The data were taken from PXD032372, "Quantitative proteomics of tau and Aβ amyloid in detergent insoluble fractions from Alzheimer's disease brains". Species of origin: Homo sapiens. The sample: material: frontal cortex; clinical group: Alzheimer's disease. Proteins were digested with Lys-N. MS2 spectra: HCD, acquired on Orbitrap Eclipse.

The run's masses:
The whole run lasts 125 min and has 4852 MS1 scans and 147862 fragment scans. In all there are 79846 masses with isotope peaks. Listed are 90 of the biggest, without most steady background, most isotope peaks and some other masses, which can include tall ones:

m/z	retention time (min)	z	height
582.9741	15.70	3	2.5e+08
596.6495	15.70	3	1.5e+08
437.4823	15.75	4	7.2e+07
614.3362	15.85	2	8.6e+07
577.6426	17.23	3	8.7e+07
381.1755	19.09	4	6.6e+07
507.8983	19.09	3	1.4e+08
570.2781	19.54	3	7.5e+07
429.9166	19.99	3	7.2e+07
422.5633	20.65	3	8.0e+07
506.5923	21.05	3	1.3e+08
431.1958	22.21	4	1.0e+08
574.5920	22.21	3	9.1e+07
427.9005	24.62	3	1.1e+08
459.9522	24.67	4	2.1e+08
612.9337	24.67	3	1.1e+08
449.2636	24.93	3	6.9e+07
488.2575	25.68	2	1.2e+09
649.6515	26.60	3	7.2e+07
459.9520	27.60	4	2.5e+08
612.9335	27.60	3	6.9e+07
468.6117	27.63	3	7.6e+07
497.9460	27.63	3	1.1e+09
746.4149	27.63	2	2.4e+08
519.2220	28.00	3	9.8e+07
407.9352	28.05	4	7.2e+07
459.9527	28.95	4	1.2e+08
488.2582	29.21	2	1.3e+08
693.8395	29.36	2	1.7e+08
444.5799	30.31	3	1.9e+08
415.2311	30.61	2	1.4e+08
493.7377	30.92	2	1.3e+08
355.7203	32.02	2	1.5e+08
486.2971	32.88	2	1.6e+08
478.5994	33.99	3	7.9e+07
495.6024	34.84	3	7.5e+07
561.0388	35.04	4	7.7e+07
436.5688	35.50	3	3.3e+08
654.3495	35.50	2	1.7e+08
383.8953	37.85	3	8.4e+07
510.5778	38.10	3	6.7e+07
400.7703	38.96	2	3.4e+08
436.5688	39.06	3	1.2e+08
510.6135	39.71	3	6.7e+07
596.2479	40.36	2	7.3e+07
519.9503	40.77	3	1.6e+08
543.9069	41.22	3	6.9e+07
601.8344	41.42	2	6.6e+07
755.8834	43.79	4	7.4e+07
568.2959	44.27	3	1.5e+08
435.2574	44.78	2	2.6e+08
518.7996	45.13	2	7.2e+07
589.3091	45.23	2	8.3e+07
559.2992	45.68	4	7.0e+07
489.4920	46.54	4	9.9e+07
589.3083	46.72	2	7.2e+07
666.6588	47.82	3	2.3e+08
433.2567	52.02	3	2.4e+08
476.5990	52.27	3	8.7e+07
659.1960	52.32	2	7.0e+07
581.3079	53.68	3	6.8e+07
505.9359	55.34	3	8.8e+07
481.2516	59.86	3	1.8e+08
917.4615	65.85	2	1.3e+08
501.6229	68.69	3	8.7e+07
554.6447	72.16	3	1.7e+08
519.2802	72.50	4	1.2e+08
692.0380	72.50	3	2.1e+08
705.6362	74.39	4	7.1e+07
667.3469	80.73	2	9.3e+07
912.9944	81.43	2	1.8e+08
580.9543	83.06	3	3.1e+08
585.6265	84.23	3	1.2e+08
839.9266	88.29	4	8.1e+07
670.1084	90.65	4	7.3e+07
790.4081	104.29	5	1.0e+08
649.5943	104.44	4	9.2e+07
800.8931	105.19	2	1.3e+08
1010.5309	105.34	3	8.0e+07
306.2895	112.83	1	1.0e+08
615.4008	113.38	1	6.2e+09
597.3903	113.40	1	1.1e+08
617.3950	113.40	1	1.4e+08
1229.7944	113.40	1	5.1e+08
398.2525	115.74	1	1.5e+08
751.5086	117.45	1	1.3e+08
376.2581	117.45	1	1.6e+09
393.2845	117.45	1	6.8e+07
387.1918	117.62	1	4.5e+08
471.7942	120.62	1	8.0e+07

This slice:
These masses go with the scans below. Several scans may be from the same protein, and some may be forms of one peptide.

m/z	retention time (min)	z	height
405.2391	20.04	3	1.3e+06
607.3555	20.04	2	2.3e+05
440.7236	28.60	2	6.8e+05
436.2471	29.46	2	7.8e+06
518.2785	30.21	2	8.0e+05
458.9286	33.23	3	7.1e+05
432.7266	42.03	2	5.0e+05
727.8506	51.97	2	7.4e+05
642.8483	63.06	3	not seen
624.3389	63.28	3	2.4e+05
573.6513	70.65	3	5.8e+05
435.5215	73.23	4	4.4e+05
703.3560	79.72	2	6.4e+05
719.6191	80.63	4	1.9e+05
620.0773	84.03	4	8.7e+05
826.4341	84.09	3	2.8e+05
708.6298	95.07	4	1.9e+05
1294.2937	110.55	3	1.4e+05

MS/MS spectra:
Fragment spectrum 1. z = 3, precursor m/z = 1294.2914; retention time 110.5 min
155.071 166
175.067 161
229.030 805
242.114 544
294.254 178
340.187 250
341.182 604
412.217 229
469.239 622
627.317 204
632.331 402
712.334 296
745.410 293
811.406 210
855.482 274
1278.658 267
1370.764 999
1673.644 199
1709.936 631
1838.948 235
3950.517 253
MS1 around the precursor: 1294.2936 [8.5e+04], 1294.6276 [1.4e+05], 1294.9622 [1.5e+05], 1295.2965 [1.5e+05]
Suggested sequence: [Acetyl]-AAGVAGWGVEAEEFEDAPDVEPLEPTLSNIIEQRSL 0.90
From: ATPase GET3 (GET3, O43681)
Fragment annotation: 632.331 y5 | 745.410 y6 | 1370.764 y12 | 1709.936 y15 | 855.482 y15++ | 242.114 b3 | 341.182 b4 | 412.217 b5 | 469.239 b6 | 712.334 b8 | 811.406 b9 | 340.187 int EPL

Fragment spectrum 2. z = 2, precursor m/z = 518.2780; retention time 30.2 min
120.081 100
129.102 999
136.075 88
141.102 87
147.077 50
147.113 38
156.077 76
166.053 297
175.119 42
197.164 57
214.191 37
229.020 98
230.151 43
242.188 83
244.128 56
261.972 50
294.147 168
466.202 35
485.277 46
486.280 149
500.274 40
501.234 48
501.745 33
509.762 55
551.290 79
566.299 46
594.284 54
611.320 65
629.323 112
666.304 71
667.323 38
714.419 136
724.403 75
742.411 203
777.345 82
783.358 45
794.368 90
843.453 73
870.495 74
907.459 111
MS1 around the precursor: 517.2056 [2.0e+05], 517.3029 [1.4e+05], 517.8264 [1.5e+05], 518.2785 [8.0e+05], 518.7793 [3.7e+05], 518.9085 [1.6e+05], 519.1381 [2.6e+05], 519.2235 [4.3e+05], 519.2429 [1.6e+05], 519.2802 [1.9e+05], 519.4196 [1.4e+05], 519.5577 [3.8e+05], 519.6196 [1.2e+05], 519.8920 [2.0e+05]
Suggested sequence: KLQDGSIKM[Oxidation] 0.99
From: Protein-L-isoaspartate(D-aspartate) O-methyltransferase (PCMT1, P22061)
Fragment annotation: 166.053 y1 | 294.147 y2 | 551.290 y5 | 666.304 y6 | 794.368 y7 | 907.459 y8 | 242.188 b2 | 485.277 b4 | 629.323 b6 | 742.411 b7 | 870.495 b8 | 230.151 y2-CH4SO | 777.345 y7-NH3 | 843.453 y8-CH4SO | 611.320 b6-H2O | 724.403 b7-H2O | 214.191 a2 | 486.280 parent-CH4SO++ | 509.762 parent-NH3++

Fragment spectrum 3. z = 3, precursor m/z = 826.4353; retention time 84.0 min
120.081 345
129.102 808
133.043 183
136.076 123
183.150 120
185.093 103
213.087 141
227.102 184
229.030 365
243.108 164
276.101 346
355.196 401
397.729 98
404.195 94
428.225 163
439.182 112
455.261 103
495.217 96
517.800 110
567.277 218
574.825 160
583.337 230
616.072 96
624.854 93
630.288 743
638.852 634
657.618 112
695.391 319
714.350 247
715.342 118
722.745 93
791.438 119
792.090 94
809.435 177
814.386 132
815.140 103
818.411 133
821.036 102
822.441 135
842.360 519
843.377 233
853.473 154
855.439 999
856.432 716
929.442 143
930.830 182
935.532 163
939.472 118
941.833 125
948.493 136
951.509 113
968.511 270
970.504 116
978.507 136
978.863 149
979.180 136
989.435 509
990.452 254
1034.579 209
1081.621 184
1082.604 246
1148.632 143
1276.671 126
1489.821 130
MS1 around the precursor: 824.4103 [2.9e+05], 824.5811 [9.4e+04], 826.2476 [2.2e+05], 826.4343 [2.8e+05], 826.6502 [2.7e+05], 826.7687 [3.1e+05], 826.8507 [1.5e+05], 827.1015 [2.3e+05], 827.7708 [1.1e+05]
Suggested sequence: KIDTHNIIVNQLVFPDPEKPC[Carbamidomethyl] 0.99
From: ATPase GET3 (GET3, O43681)
Fragment annotation: 276.101 y2 | 404.195 y3 | 630.288 y5 | 842.360 y7 | 989.435 y8 | 495.217 y8++ | 822.441 b7 | 935.532 b8 | 1034.579 b9 | 517.800 b9++ | 1148.632 b10 | 574.825 b10++ | 1276.671 b11 | 638.852 b11++ | 695.391 b12++ | 355.196 int PEK | 439.182 int PDPE | 455.261 int IVNQ | 567.277 int PDPEK | 120.081 imm(F) | 133.043 imm(C(cam))

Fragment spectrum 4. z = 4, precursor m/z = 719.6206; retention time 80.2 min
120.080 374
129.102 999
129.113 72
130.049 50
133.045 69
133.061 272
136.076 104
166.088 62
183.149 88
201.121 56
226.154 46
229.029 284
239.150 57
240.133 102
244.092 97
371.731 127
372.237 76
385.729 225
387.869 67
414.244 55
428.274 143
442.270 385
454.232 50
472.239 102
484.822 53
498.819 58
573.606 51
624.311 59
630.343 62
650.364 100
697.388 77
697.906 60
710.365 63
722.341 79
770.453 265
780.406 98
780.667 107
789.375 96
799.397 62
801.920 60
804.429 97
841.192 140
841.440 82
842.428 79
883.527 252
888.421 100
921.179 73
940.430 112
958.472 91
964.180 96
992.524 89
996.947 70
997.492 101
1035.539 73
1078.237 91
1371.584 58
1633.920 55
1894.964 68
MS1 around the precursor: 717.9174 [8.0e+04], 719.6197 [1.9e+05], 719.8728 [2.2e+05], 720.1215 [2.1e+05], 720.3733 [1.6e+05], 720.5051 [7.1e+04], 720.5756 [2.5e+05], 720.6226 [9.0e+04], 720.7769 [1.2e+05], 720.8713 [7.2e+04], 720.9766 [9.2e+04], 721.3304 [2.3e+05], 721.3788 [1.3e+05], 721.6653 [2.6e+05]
Suggested sequence: KGRESVLIISTDPAHNISDAFDQKFS 0.60; or something unlisted 0.40
From: ATPase GET3 (GET3, O43681), if the peptide is right
Fragment annotation: 624.311 y5 | 940.430 y17++ | 770.453 b7 | 385.729 b7++ | 883.527 b8 | 442.270 b8++ | 498.819 b9++ | 650.364 b12++ | 454.232 b4-NH3 | 120.080 imm(F) | 129.113 imm(R)

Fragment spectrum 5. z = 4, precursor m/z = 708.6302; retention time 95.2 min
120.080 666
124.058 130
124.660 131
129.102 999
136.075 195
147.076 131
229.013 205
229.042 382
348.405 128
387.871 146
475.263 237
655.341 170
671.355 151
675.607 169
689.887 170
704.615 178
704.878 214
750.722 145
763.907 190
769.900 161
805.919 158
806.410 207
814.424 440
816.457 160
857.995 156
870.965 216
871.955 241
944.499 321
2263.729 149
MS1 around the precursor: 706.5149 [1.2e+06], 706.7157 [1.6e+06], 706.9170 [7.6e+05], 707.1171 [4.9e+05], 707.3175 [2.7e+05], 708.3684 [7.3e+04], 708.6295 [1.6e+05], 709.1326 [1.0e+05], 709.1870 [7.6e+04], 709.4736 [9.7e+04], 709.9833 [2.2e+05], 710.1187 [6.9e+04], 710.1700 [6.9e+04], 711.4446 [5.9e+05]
Suggested sequence: KLENVLNRASNTADTLFQEVLGRKD 0.90
From: Exocyst complex component 2 (EXOC2, Q96KP1)
Fragment annotation: 475.263 y4 | 816.457 y7 | 763.907 b14++ | 814.424 b15++ | 870.965 b16++ | 944.499 parent+++ | 120.080 imm(F)

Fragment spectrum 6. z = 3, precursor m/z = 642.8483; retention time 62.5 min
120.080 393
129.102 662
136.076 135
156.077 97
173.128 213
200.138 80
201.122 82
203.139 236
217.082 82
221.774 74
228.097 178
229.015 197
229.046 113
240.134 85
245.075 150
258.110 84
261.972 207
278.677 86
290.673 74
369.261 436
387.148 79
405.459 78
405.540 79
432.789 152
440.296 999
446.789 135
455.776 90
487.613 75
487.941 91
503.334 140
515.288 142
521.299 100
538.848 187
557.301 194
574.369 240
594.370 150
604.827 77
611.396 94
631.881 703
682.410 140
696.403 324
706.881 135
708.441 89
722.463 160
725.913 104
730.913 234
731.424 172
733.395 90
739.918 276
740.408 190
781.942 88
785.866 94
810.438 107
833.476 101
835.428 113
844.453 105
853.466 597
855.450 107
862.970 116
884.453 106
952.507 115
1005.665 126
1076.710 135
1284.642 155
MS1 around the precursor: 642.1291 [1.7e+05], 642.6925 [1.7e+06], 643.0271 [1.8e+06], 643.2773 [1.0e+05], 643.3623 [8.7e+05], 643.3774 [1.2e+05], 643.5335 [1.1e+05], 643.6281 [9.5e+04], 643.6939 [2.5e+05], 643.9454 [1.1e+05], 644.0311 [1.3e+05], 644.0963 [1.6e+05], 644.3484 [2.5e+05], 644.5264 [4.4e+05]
Suggested sequence: not identified

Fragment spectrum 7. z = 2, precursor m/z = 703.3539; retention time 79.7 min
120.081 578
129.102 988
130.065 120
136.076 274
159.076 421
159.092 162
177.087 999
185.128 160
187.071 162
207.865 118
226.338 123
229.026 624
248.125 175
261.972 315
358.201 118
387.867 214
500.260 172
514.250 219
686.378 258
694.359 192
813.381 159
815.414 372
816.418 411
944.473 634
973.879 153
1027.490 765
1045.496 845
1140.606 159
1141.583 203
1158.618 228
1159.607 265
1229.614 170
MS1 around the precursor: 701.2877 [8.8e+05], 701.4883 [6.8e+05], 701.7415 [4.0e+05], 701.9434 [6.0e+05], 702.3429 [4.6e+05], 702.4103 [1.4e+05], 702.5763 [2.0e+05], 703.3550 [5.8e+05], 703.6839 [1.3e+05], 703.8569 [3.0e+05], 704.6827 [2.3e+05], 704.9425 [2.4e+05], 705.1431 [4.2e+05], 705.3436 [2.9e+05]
Suggested sequence: KTIDDLEETLASA 0.99
From: Isoform 2 of Tropomyosin beta chain (TPM2, P07951-2) (or a close relative)
Fragment annotation: 177.087 y2 | 248.125 y3 | 686.378 b6 | 815.414 b7 | 944.473 b8 | 1045.496 b9 | 1229.614 b11 | 159.076 y2-H2O | 1027.490 b9-H2O | 514.250 b9-H2O++ | 1141.583 b10-NH3 | 694.359 parent-H2O++ | 185.128 int LA

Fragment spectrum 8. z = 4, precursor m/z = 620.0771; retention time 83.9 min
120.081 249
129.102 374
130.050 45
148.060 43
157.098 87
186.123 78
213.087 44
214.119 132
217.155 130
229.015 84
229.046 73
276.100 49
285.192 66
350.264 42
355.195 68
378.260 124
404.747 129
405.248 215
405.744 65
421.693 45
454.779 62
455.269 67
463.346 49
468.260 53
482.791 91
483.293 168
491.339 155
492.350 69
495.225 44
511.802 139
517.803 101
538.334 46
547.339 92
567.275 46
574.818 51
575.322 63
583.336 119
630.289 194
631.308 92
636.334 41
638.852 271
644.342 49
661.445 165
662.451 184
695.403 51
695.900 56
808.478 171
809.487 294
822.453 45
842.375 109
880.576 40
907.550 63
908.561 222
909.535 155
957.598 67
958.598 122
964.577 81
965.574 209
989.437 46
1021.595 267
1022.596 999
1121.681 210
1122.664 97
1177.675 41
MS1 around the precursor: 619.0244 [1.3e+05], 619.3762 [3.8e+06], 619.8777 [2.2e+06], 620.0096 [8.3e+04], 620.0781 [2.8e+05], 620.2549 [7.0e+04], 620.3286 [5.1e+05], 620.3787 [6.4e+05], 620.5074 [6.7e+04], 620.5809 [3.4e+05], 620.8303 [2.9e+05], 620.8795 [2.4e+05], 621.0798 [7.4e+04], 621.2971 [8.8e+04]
The same neutral mass as scan 3, at another charge and at about the same time. Shared peaks include that scan's b10++, b11++, b12++, y2, y5, y7, y8 and y8++.
Suggested sequence: KIDTHNIIVNQLVFPDPEKPC[Carbamidomethyl] 0.90
From: ATPase GET3 (GET3, O43681)
Fragment annotation: 276.100 y2 | 630.289 y5 | 842.375 y7 | 421.693 y7++ | 989.437 y8 | 495.225 y8++ | 822.453 b7 | 517.803 b9++ | 574.818 b10++ | 638.852 b11++ | 695.403 b12++ | 120.081 imm(F) | 575.322 b10++ M+1 | 695.900 b12++ M+1

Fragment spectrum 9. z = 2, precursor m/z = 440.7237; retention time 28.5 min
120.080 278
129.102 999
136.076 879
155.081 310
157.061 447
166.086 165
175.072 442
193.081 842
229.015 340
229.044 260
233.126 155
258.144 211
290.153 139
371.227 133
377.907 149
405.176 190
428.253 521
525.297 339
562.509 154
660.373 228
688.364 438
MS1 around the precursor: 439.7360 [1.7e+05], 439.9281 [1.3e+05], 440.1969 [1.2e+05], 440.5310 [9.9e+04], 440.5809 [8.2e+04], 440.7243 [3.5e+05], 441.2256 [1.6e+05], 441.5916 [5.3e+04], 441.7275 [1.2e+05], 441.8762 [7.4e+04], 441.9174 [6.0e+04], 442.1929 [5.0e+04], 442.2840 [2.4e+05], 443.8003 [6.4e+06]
Suggested sequence: KELGPYSS 0.99
From: Calpain-2 catalytic subunit (CAPN2, P17655)
Fragment annotation: 193.081 y2 | 258.144 b2 | 371.227 b3 | 428.253 b4 | 525.297 b5 | 688.364 b6 | 175.072 y2-H2O | 660.373 a6 | 155.081 int GP | 405.176 int GPYS | 136.076 imm(Y)

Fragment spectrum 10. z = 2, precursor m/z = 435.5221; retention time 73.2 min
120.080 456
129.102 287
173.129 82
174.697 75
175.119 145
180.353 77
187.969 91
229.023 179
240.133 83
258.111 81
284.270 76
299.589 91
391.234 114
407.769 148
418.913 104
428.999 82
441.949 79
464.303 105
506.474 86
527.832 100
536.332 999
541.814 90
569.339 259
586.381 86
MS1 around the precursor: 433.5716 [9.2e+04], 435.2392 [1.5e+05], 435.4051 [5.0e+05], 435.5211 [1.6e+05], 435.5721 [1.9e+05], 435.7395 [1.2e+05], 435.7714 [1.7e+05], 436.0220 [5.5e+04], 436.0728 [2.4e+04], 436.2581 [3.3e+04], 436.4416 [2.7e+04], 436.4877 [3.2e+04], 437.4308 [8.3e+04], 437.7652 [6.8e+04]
Suggested sequence: unidentified

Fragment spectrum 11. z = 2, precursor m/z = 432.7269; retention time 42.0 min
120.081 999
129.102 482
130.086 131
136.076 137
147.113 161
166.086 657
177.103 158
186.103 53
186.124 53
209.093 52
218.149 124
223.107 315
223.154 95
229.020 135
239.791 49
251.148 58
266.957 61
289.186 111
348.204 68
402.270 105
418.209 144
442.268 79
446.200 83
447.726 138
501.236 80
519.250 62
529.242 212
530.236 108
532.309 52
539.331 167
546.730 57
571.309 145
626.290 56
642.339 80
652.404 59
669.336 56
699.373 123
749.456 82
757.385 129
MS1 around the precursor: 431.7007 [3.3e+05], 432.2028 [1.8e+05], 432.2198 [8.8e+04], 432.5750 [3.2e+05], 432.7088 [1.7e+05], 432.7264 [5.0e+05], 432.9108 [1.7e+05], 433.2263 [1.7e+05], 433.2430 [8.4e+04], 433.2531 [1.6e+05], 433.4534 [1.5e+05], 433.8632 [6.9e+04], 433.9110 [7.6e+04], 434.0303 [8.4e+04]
Suggested sequence: KALEEAGF 0.80; or something unlisted 0.20
From: Calpain-2 catalytic subunit (CAPN2, P17655), if the peptide is right
Fragment annotation: 166.086 y1 | 223.107 y2 | 442.268 b4 | 571.309 b5 | 642.339 b6 | 699.373 b7 | 120.081 imm(F)

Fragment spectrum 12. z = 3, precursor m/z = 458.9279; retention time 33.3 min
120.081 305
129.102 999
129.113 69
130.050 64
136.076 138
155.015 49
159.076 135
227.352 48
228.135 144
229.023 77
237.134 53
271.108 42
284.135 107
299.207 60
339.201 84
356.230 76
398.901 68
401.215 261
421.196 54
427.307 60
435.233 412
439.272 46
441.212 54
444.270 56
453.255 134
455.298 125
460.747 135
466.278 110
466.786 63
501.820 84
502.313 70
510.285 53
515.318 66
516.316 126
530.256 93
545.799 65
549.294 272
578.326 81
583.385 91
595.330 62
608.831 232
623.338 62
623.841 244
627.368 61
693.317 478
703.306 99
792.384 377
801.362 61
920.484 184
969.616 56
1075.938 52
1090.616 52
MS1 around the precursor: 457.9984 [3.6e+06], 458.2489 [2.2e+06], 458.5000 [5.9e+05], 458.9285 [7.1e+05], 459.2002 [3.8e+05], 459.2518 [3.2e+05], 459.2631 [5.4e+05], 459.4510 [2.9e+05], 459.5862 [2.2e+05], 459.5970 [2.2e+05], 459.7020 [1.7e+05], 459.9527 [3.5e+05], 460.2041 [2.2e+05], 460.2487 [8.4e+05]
Suggested sequence: KGVAVKVEEPRY 0.99
From: ADP-ribose glycohydrolase MACROD1 (MACROD1, Q9BQ69)
Fragment annotation: 435.233 y3 | 693.317 y5 | 792.384 y6 | 920.484 y7 | 460.747 y7++ | 510.285 y8++ | 545.799 y9++ | 595.330 y10++ | 623.841 y11++ | 356.230 b4 | 455.298 b5 | 583.385 b6 | 339.201 b4-NH3 | 453.255 parent-NH3+++ | 228.135 int GVA | 299.207 int AVK | 129.113 imm(R) | 136.076 imm(Y)

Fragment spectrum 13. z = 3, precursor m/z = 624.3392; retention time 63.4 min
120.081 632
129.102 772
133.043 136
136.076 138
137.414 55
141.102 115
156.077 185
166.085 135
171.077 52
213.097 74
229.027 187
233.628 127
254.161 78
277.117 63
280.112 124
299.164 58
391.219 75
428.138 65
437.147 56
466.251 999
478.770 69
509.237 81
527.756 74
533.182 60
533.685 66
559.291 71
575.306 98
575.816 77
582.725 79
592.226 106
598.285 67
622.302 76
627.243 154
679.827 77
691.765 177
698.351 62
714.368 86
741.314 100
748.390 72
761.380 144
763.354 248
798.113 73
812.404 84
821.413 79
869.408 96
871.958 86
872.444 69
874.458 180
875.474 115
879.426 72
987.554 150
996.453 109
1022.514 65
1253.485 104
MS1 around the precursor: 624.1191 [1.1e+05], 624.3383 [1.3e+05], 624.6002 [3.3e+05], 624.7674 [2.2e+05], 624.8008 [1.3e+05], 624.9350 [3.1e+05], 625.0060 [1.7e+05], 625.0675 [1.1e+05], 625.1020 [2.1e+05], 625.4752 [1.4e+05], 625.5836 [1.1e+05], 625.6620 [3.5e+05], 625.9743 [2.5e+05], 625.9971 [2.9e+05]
Suggested sequence: KTTITMAHLLAAREDLS 0.90
From: Protein FAM98B (FAM98B, Q52LJ0)
Fragment annotation: 761.380 y7 | 874.458 y8 | 987.554 y9 | 714.368 y13++ | 871.958 y16++

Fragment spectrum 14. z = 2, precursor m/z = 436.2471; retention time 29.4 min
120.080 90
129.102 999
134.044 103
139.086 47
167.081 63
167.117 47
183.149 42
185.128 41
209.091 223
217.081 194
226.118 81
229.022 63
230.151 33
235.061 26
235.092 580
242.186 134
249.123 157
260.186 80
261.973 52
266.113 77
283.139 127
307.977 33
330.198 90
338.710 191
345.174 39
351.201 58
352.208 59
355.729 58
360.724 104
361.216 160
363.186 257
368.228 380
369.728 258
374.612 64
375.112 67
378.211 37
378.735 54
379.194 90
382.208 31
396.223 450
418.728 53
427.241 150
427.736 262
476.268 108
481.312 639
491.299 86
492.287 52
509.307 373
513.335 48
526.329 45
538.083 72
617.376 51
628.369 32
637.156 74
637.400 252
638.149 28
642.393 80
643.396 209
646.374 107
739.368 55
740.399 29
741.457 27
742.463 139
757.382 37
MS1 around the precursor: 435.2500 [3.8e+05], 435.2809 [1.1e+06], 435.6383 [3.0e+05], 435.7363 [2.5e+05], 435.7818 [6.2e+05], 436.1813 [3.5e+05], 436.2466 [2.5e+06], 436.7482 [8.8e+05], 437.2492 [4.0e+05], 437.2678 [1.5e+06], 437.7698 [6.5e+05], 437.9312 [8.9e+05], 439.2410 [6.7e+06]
Suggested sequence: KN[Ammonia-loss]GIIKTD 0.75; or something unlisted 0.25
From: Protein-L-isoaspartate(D-aspartate) O-methyltransferase (PCMT1, P22061), if the peptide is right
Fragment annotation: 134.044 y1 | 235.092 y2 | 363.186 y3 | 476.268 y4 | 646.374 y6 | 226.118 b2 | 283.139 b3 | 396.223 b4 | 509.307 b5 | 637.400 b6 | 369.728 b7++ | 217.081 y2-H2O | 345.174 y3-H2O | 628.369 y6-H2O | 209.091 b2-NH3 | 266.113 b3-NH3 | 378.211 b4-H2O | 379.194 b4-NH3 | 491.299 b5-H2O | 360.724 b7-H2O++ | 361.216 b7-NH3++ | 368.228 a4 | 481.312 a5 | 427.241 parent-H2O++ | 427.736 parent-NH3++ | 230.151 int KT | 242.186 int IK

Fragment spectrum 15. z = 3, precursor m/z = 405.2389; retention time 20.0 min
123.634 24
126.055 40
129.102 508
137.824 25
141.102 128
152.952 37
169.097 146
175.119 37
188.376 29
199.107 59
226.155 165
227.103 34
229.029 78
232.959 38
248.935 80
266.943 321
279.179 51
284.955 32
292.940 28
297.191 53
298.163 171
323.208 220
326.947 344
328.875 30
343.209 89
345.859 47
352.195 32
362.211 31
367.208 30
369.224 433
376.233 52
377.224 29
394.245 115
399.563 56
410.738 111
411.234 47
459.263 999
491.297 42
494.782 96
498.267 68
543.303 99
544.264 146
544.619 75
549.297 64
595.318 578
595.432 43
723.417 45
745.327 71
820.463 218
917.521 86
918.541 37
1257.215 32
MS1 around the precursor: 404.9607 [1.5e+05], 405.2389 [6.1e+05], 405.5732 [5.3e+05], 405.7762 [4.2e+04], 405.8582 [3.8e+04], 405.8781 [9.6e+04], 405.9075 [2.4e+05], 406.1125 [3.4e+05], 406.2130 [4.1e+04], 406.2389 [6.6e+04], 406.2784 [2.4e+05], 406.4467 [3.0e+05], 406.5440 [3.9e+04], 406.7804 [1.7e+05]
Suggested sequence: KPAPPKPEPRP 0.99
From: High mobility group nucleosome-binding domain-containing protein 4 (HMGN4, O00479)
Fragment annotation: 369.224 y3 | 498.267 y4 | 595.318 y5 | 298.163 y5++ | 723.417 y6 | 362.211 y6++ | 820.463 y7 | 410.738 y7++ | 917.521 y8 | 459.263 y8++ | 494.782 y9++ | 543.303 y10++ | 226.155 b2 | 297.191 b3 | 394.245 b4 | 491.297 b5 | 352.195 y3-NH3 | 279.179 b3-H2O | 376.233 b4-H2O | 399.563 parent-NH3+++ | 141.102 int PA-CO | 169.097 int PA | 199.107 int PE-CO | 227.103 int PE | 323.208 int PPK

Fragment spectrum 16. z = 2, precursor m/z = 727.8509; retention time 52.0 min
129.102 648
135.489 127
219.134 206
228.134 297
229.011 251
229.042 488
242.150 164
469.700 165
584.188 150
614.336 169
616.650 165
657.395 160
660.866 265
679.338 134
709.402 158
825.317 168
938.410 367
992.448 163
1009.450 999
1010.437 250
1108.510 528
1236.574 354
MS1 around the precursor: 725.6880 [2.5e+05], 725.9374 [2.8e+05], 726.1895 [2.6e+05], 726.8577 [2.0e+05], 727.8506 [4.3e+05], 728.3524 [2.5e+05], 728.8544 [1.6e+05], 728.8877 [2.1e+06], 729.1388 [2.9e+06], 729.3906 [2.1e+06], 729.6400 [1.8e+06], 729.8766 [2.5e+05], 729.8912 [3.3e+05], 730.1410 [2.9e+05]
Suggested sequence: KTTC[Carbamidomethyl]SC[Carbamidomethyl]SLAVQLS 0.90
From: ATPase GET3 (GET3, O43681)
Fragment annotation: 219.134 y2 | 825.317 b7 | 938.410 b8 | 469.700 b8++ | 1009.450 b9 | 1108.510 b10 | 1236.574 b11 | 228.134 int VQ | 242.150 int QL

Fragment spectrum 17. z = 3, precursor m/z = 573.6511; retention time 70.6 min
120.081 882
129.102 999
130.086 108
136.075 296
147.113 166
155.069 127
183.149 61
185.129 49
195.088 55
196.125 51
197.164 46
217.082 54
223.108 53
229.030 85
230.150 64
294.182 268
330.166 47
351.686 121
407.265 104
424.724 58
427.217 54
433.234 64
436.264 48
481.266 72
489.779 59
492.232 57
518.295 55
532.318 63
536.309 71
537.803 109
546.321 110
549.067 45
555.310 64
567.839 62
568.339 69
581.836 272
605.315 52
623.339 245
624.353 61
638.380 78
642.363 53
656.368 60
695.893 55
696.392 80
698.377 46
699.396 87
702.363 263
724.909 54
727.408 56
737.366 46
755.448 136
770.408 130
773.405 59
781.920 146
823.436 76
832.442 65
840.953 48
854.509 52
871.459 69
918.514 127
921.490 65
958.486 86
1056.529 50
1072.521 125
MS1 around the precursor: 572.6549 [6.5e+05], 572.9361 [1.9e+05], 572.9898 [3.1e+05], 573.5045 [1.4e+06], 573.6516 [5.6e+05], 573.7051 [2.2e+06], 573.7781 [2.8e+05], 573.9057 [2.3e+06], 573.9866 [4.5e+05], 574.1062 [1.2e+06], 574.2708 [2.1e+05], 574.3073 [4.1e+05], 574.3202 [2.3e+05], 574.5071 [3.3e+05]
Suggested sequence: KPLM[Oxidation]GVIYVPLTDKE 0.90
From: Protein-L-isoaspartate(D-aspartate) O-methyltransferase (PCMT1, P22061)
Fragment annotation: 492.232 y4 | 605.315 y5 | 702.363 y6 | 351.686 y6++ | 642.363 b6 | 755.448 b7 | 918.514 b8 | 624.353 b6-H2O | 854.509 b8-CH4SO | 656.368 b12-NH3++ | 136.075 imm(Y)
Likely co-fragmented peptide: KLGHASDRIIALDGDTKNSTFSEIFK, charge 5, m/z 573.50; its peaks: 147.113 y1 | 294.182 y2 | 407.265 y3 | 436.264 b4 | 536.309 y4 | 623.339 y5 | 770.408 y6 | 871.459 y7 | 958.486 y8

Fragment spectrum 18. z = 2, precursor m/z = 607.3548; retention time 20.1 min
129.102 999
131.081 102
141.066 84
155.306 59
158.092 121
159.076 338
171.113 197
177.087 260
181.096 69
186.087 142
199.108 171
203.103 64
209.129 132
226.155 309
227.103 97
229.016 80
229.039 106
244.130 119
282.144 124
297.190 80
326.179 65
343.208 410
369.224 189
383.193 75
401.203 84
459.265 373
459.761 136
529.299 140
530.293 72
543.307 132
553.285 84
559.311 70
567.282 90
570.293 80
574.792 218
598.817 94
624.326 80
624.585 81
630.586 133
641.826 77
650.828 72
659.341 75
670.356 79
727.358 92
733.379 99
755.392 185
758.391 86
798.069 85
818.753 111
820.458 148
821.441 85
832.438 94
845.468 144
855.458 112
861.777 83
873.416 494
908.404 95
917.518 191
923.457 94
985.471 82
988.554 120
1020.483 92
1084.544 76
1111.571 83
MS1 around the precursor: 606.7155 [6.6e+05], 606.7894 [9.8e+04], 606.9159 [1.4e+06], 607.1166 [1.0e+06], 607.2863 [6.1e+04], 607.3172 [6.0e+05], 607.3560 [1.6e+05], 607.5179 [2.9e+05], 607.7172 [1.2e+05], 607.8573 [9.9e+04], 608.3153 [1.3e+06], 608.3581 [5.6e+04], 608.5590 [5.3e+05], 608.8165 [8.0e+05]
Same neutral mass as scan 15, in a different charge state and at about the same time. Shared peaks include scan 15's b2, b3, y3, y7, y8, y8++ and y10++.
Suggested sequence: KPAPPKPEPRP 0.99
From: High mobility group nucleosome-binding domain-containing protein 4 (HMGN4, O00479)
Fragment annotation: 369.224 y3 | 820.458 y7 | 917.518 y8 | 459.265 y8++ | 988.554 y9 | 543.307 y10++ | 226.155 b2 | 297.190 b3 | 209.129 b2-NH3

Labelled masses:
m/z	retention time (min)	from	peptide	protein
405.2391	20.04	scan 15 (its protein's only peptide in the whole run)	KPAPPKPEPRP	HMGN4 (rests on one peptide)
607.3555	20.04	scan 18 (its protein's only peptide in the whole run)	KPAPPKPEPRP	HMGN4 (rests on one peptide)
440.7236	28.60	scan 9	KELGPYSS	CAPN2
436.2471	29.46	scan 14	KN[Ammonia-loss]GIIKTD (uncertain)	PCMT1, if the peptide is right
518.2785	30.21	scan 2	KLQDGSIKM[Oxidation]	PCMT1
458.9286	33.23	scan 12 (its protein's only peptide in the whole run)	KGVAVKVEEPRY	MACROD1 (rests on one peptide)
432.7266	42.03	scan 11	KALEEAGF (uncertain)	CAPN2, if the peptide is right
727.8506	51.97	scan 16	KTTC[Carbamidomethyl]SC[Carbamidomethyl]SLAVQLS	GET3
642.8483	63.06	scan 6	unknown	-
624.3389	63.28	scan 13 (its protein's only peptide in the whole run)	KTTITMAHLLAAREDLS	FAM98B (rests on one peptide)
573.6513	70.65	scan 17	KPLM[Oxidation]GVIYVPLTDKE	PCMT1
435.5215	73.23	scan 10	unknown	-
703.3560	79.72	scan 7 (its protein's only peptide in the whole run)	KTIDDLEETLASA	TPM2 (or a close relative) (rests on one peptide)
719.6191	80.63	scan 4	KGRESVLIISTDPAHNISDAFDQKFS (uncertain)	GET3, if the peptide is right
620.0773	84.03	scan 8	KIDTHNIIVNQLVFPDPEKPC[Carbamidomethyl]	GET3
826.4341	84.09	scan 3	KIDTHNIIVNQLVFPDPEKPC[Carbamidomethyl]	GET3
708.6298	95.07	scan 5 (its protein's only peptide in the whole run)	KLENVLNRASNTADTLFQEVLGRKD	EXOC2 (rests on one peptide)
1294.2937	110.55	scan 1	[Acetyl]-AAGVAGWGVEAEEFEDAPDVEPLEPTLSNIIEQRSL	GET3

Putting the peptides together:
- Scans 1, 3, 8 and 16: 3 peptides of ATPase GET3 (GET3, O43681). These scans cover residues 2-37, 50-62 and 269-289 of its 348 residues. Scan 4 may belong here too.
- Scans 2 and 17: 2 peptides of Protein-L-isoaspartate(D-aspartate) O-methyltransferase (PCMT1, P22061). These scans cover residues 197-220 of its 227 residues. Scan 14 may belong here too.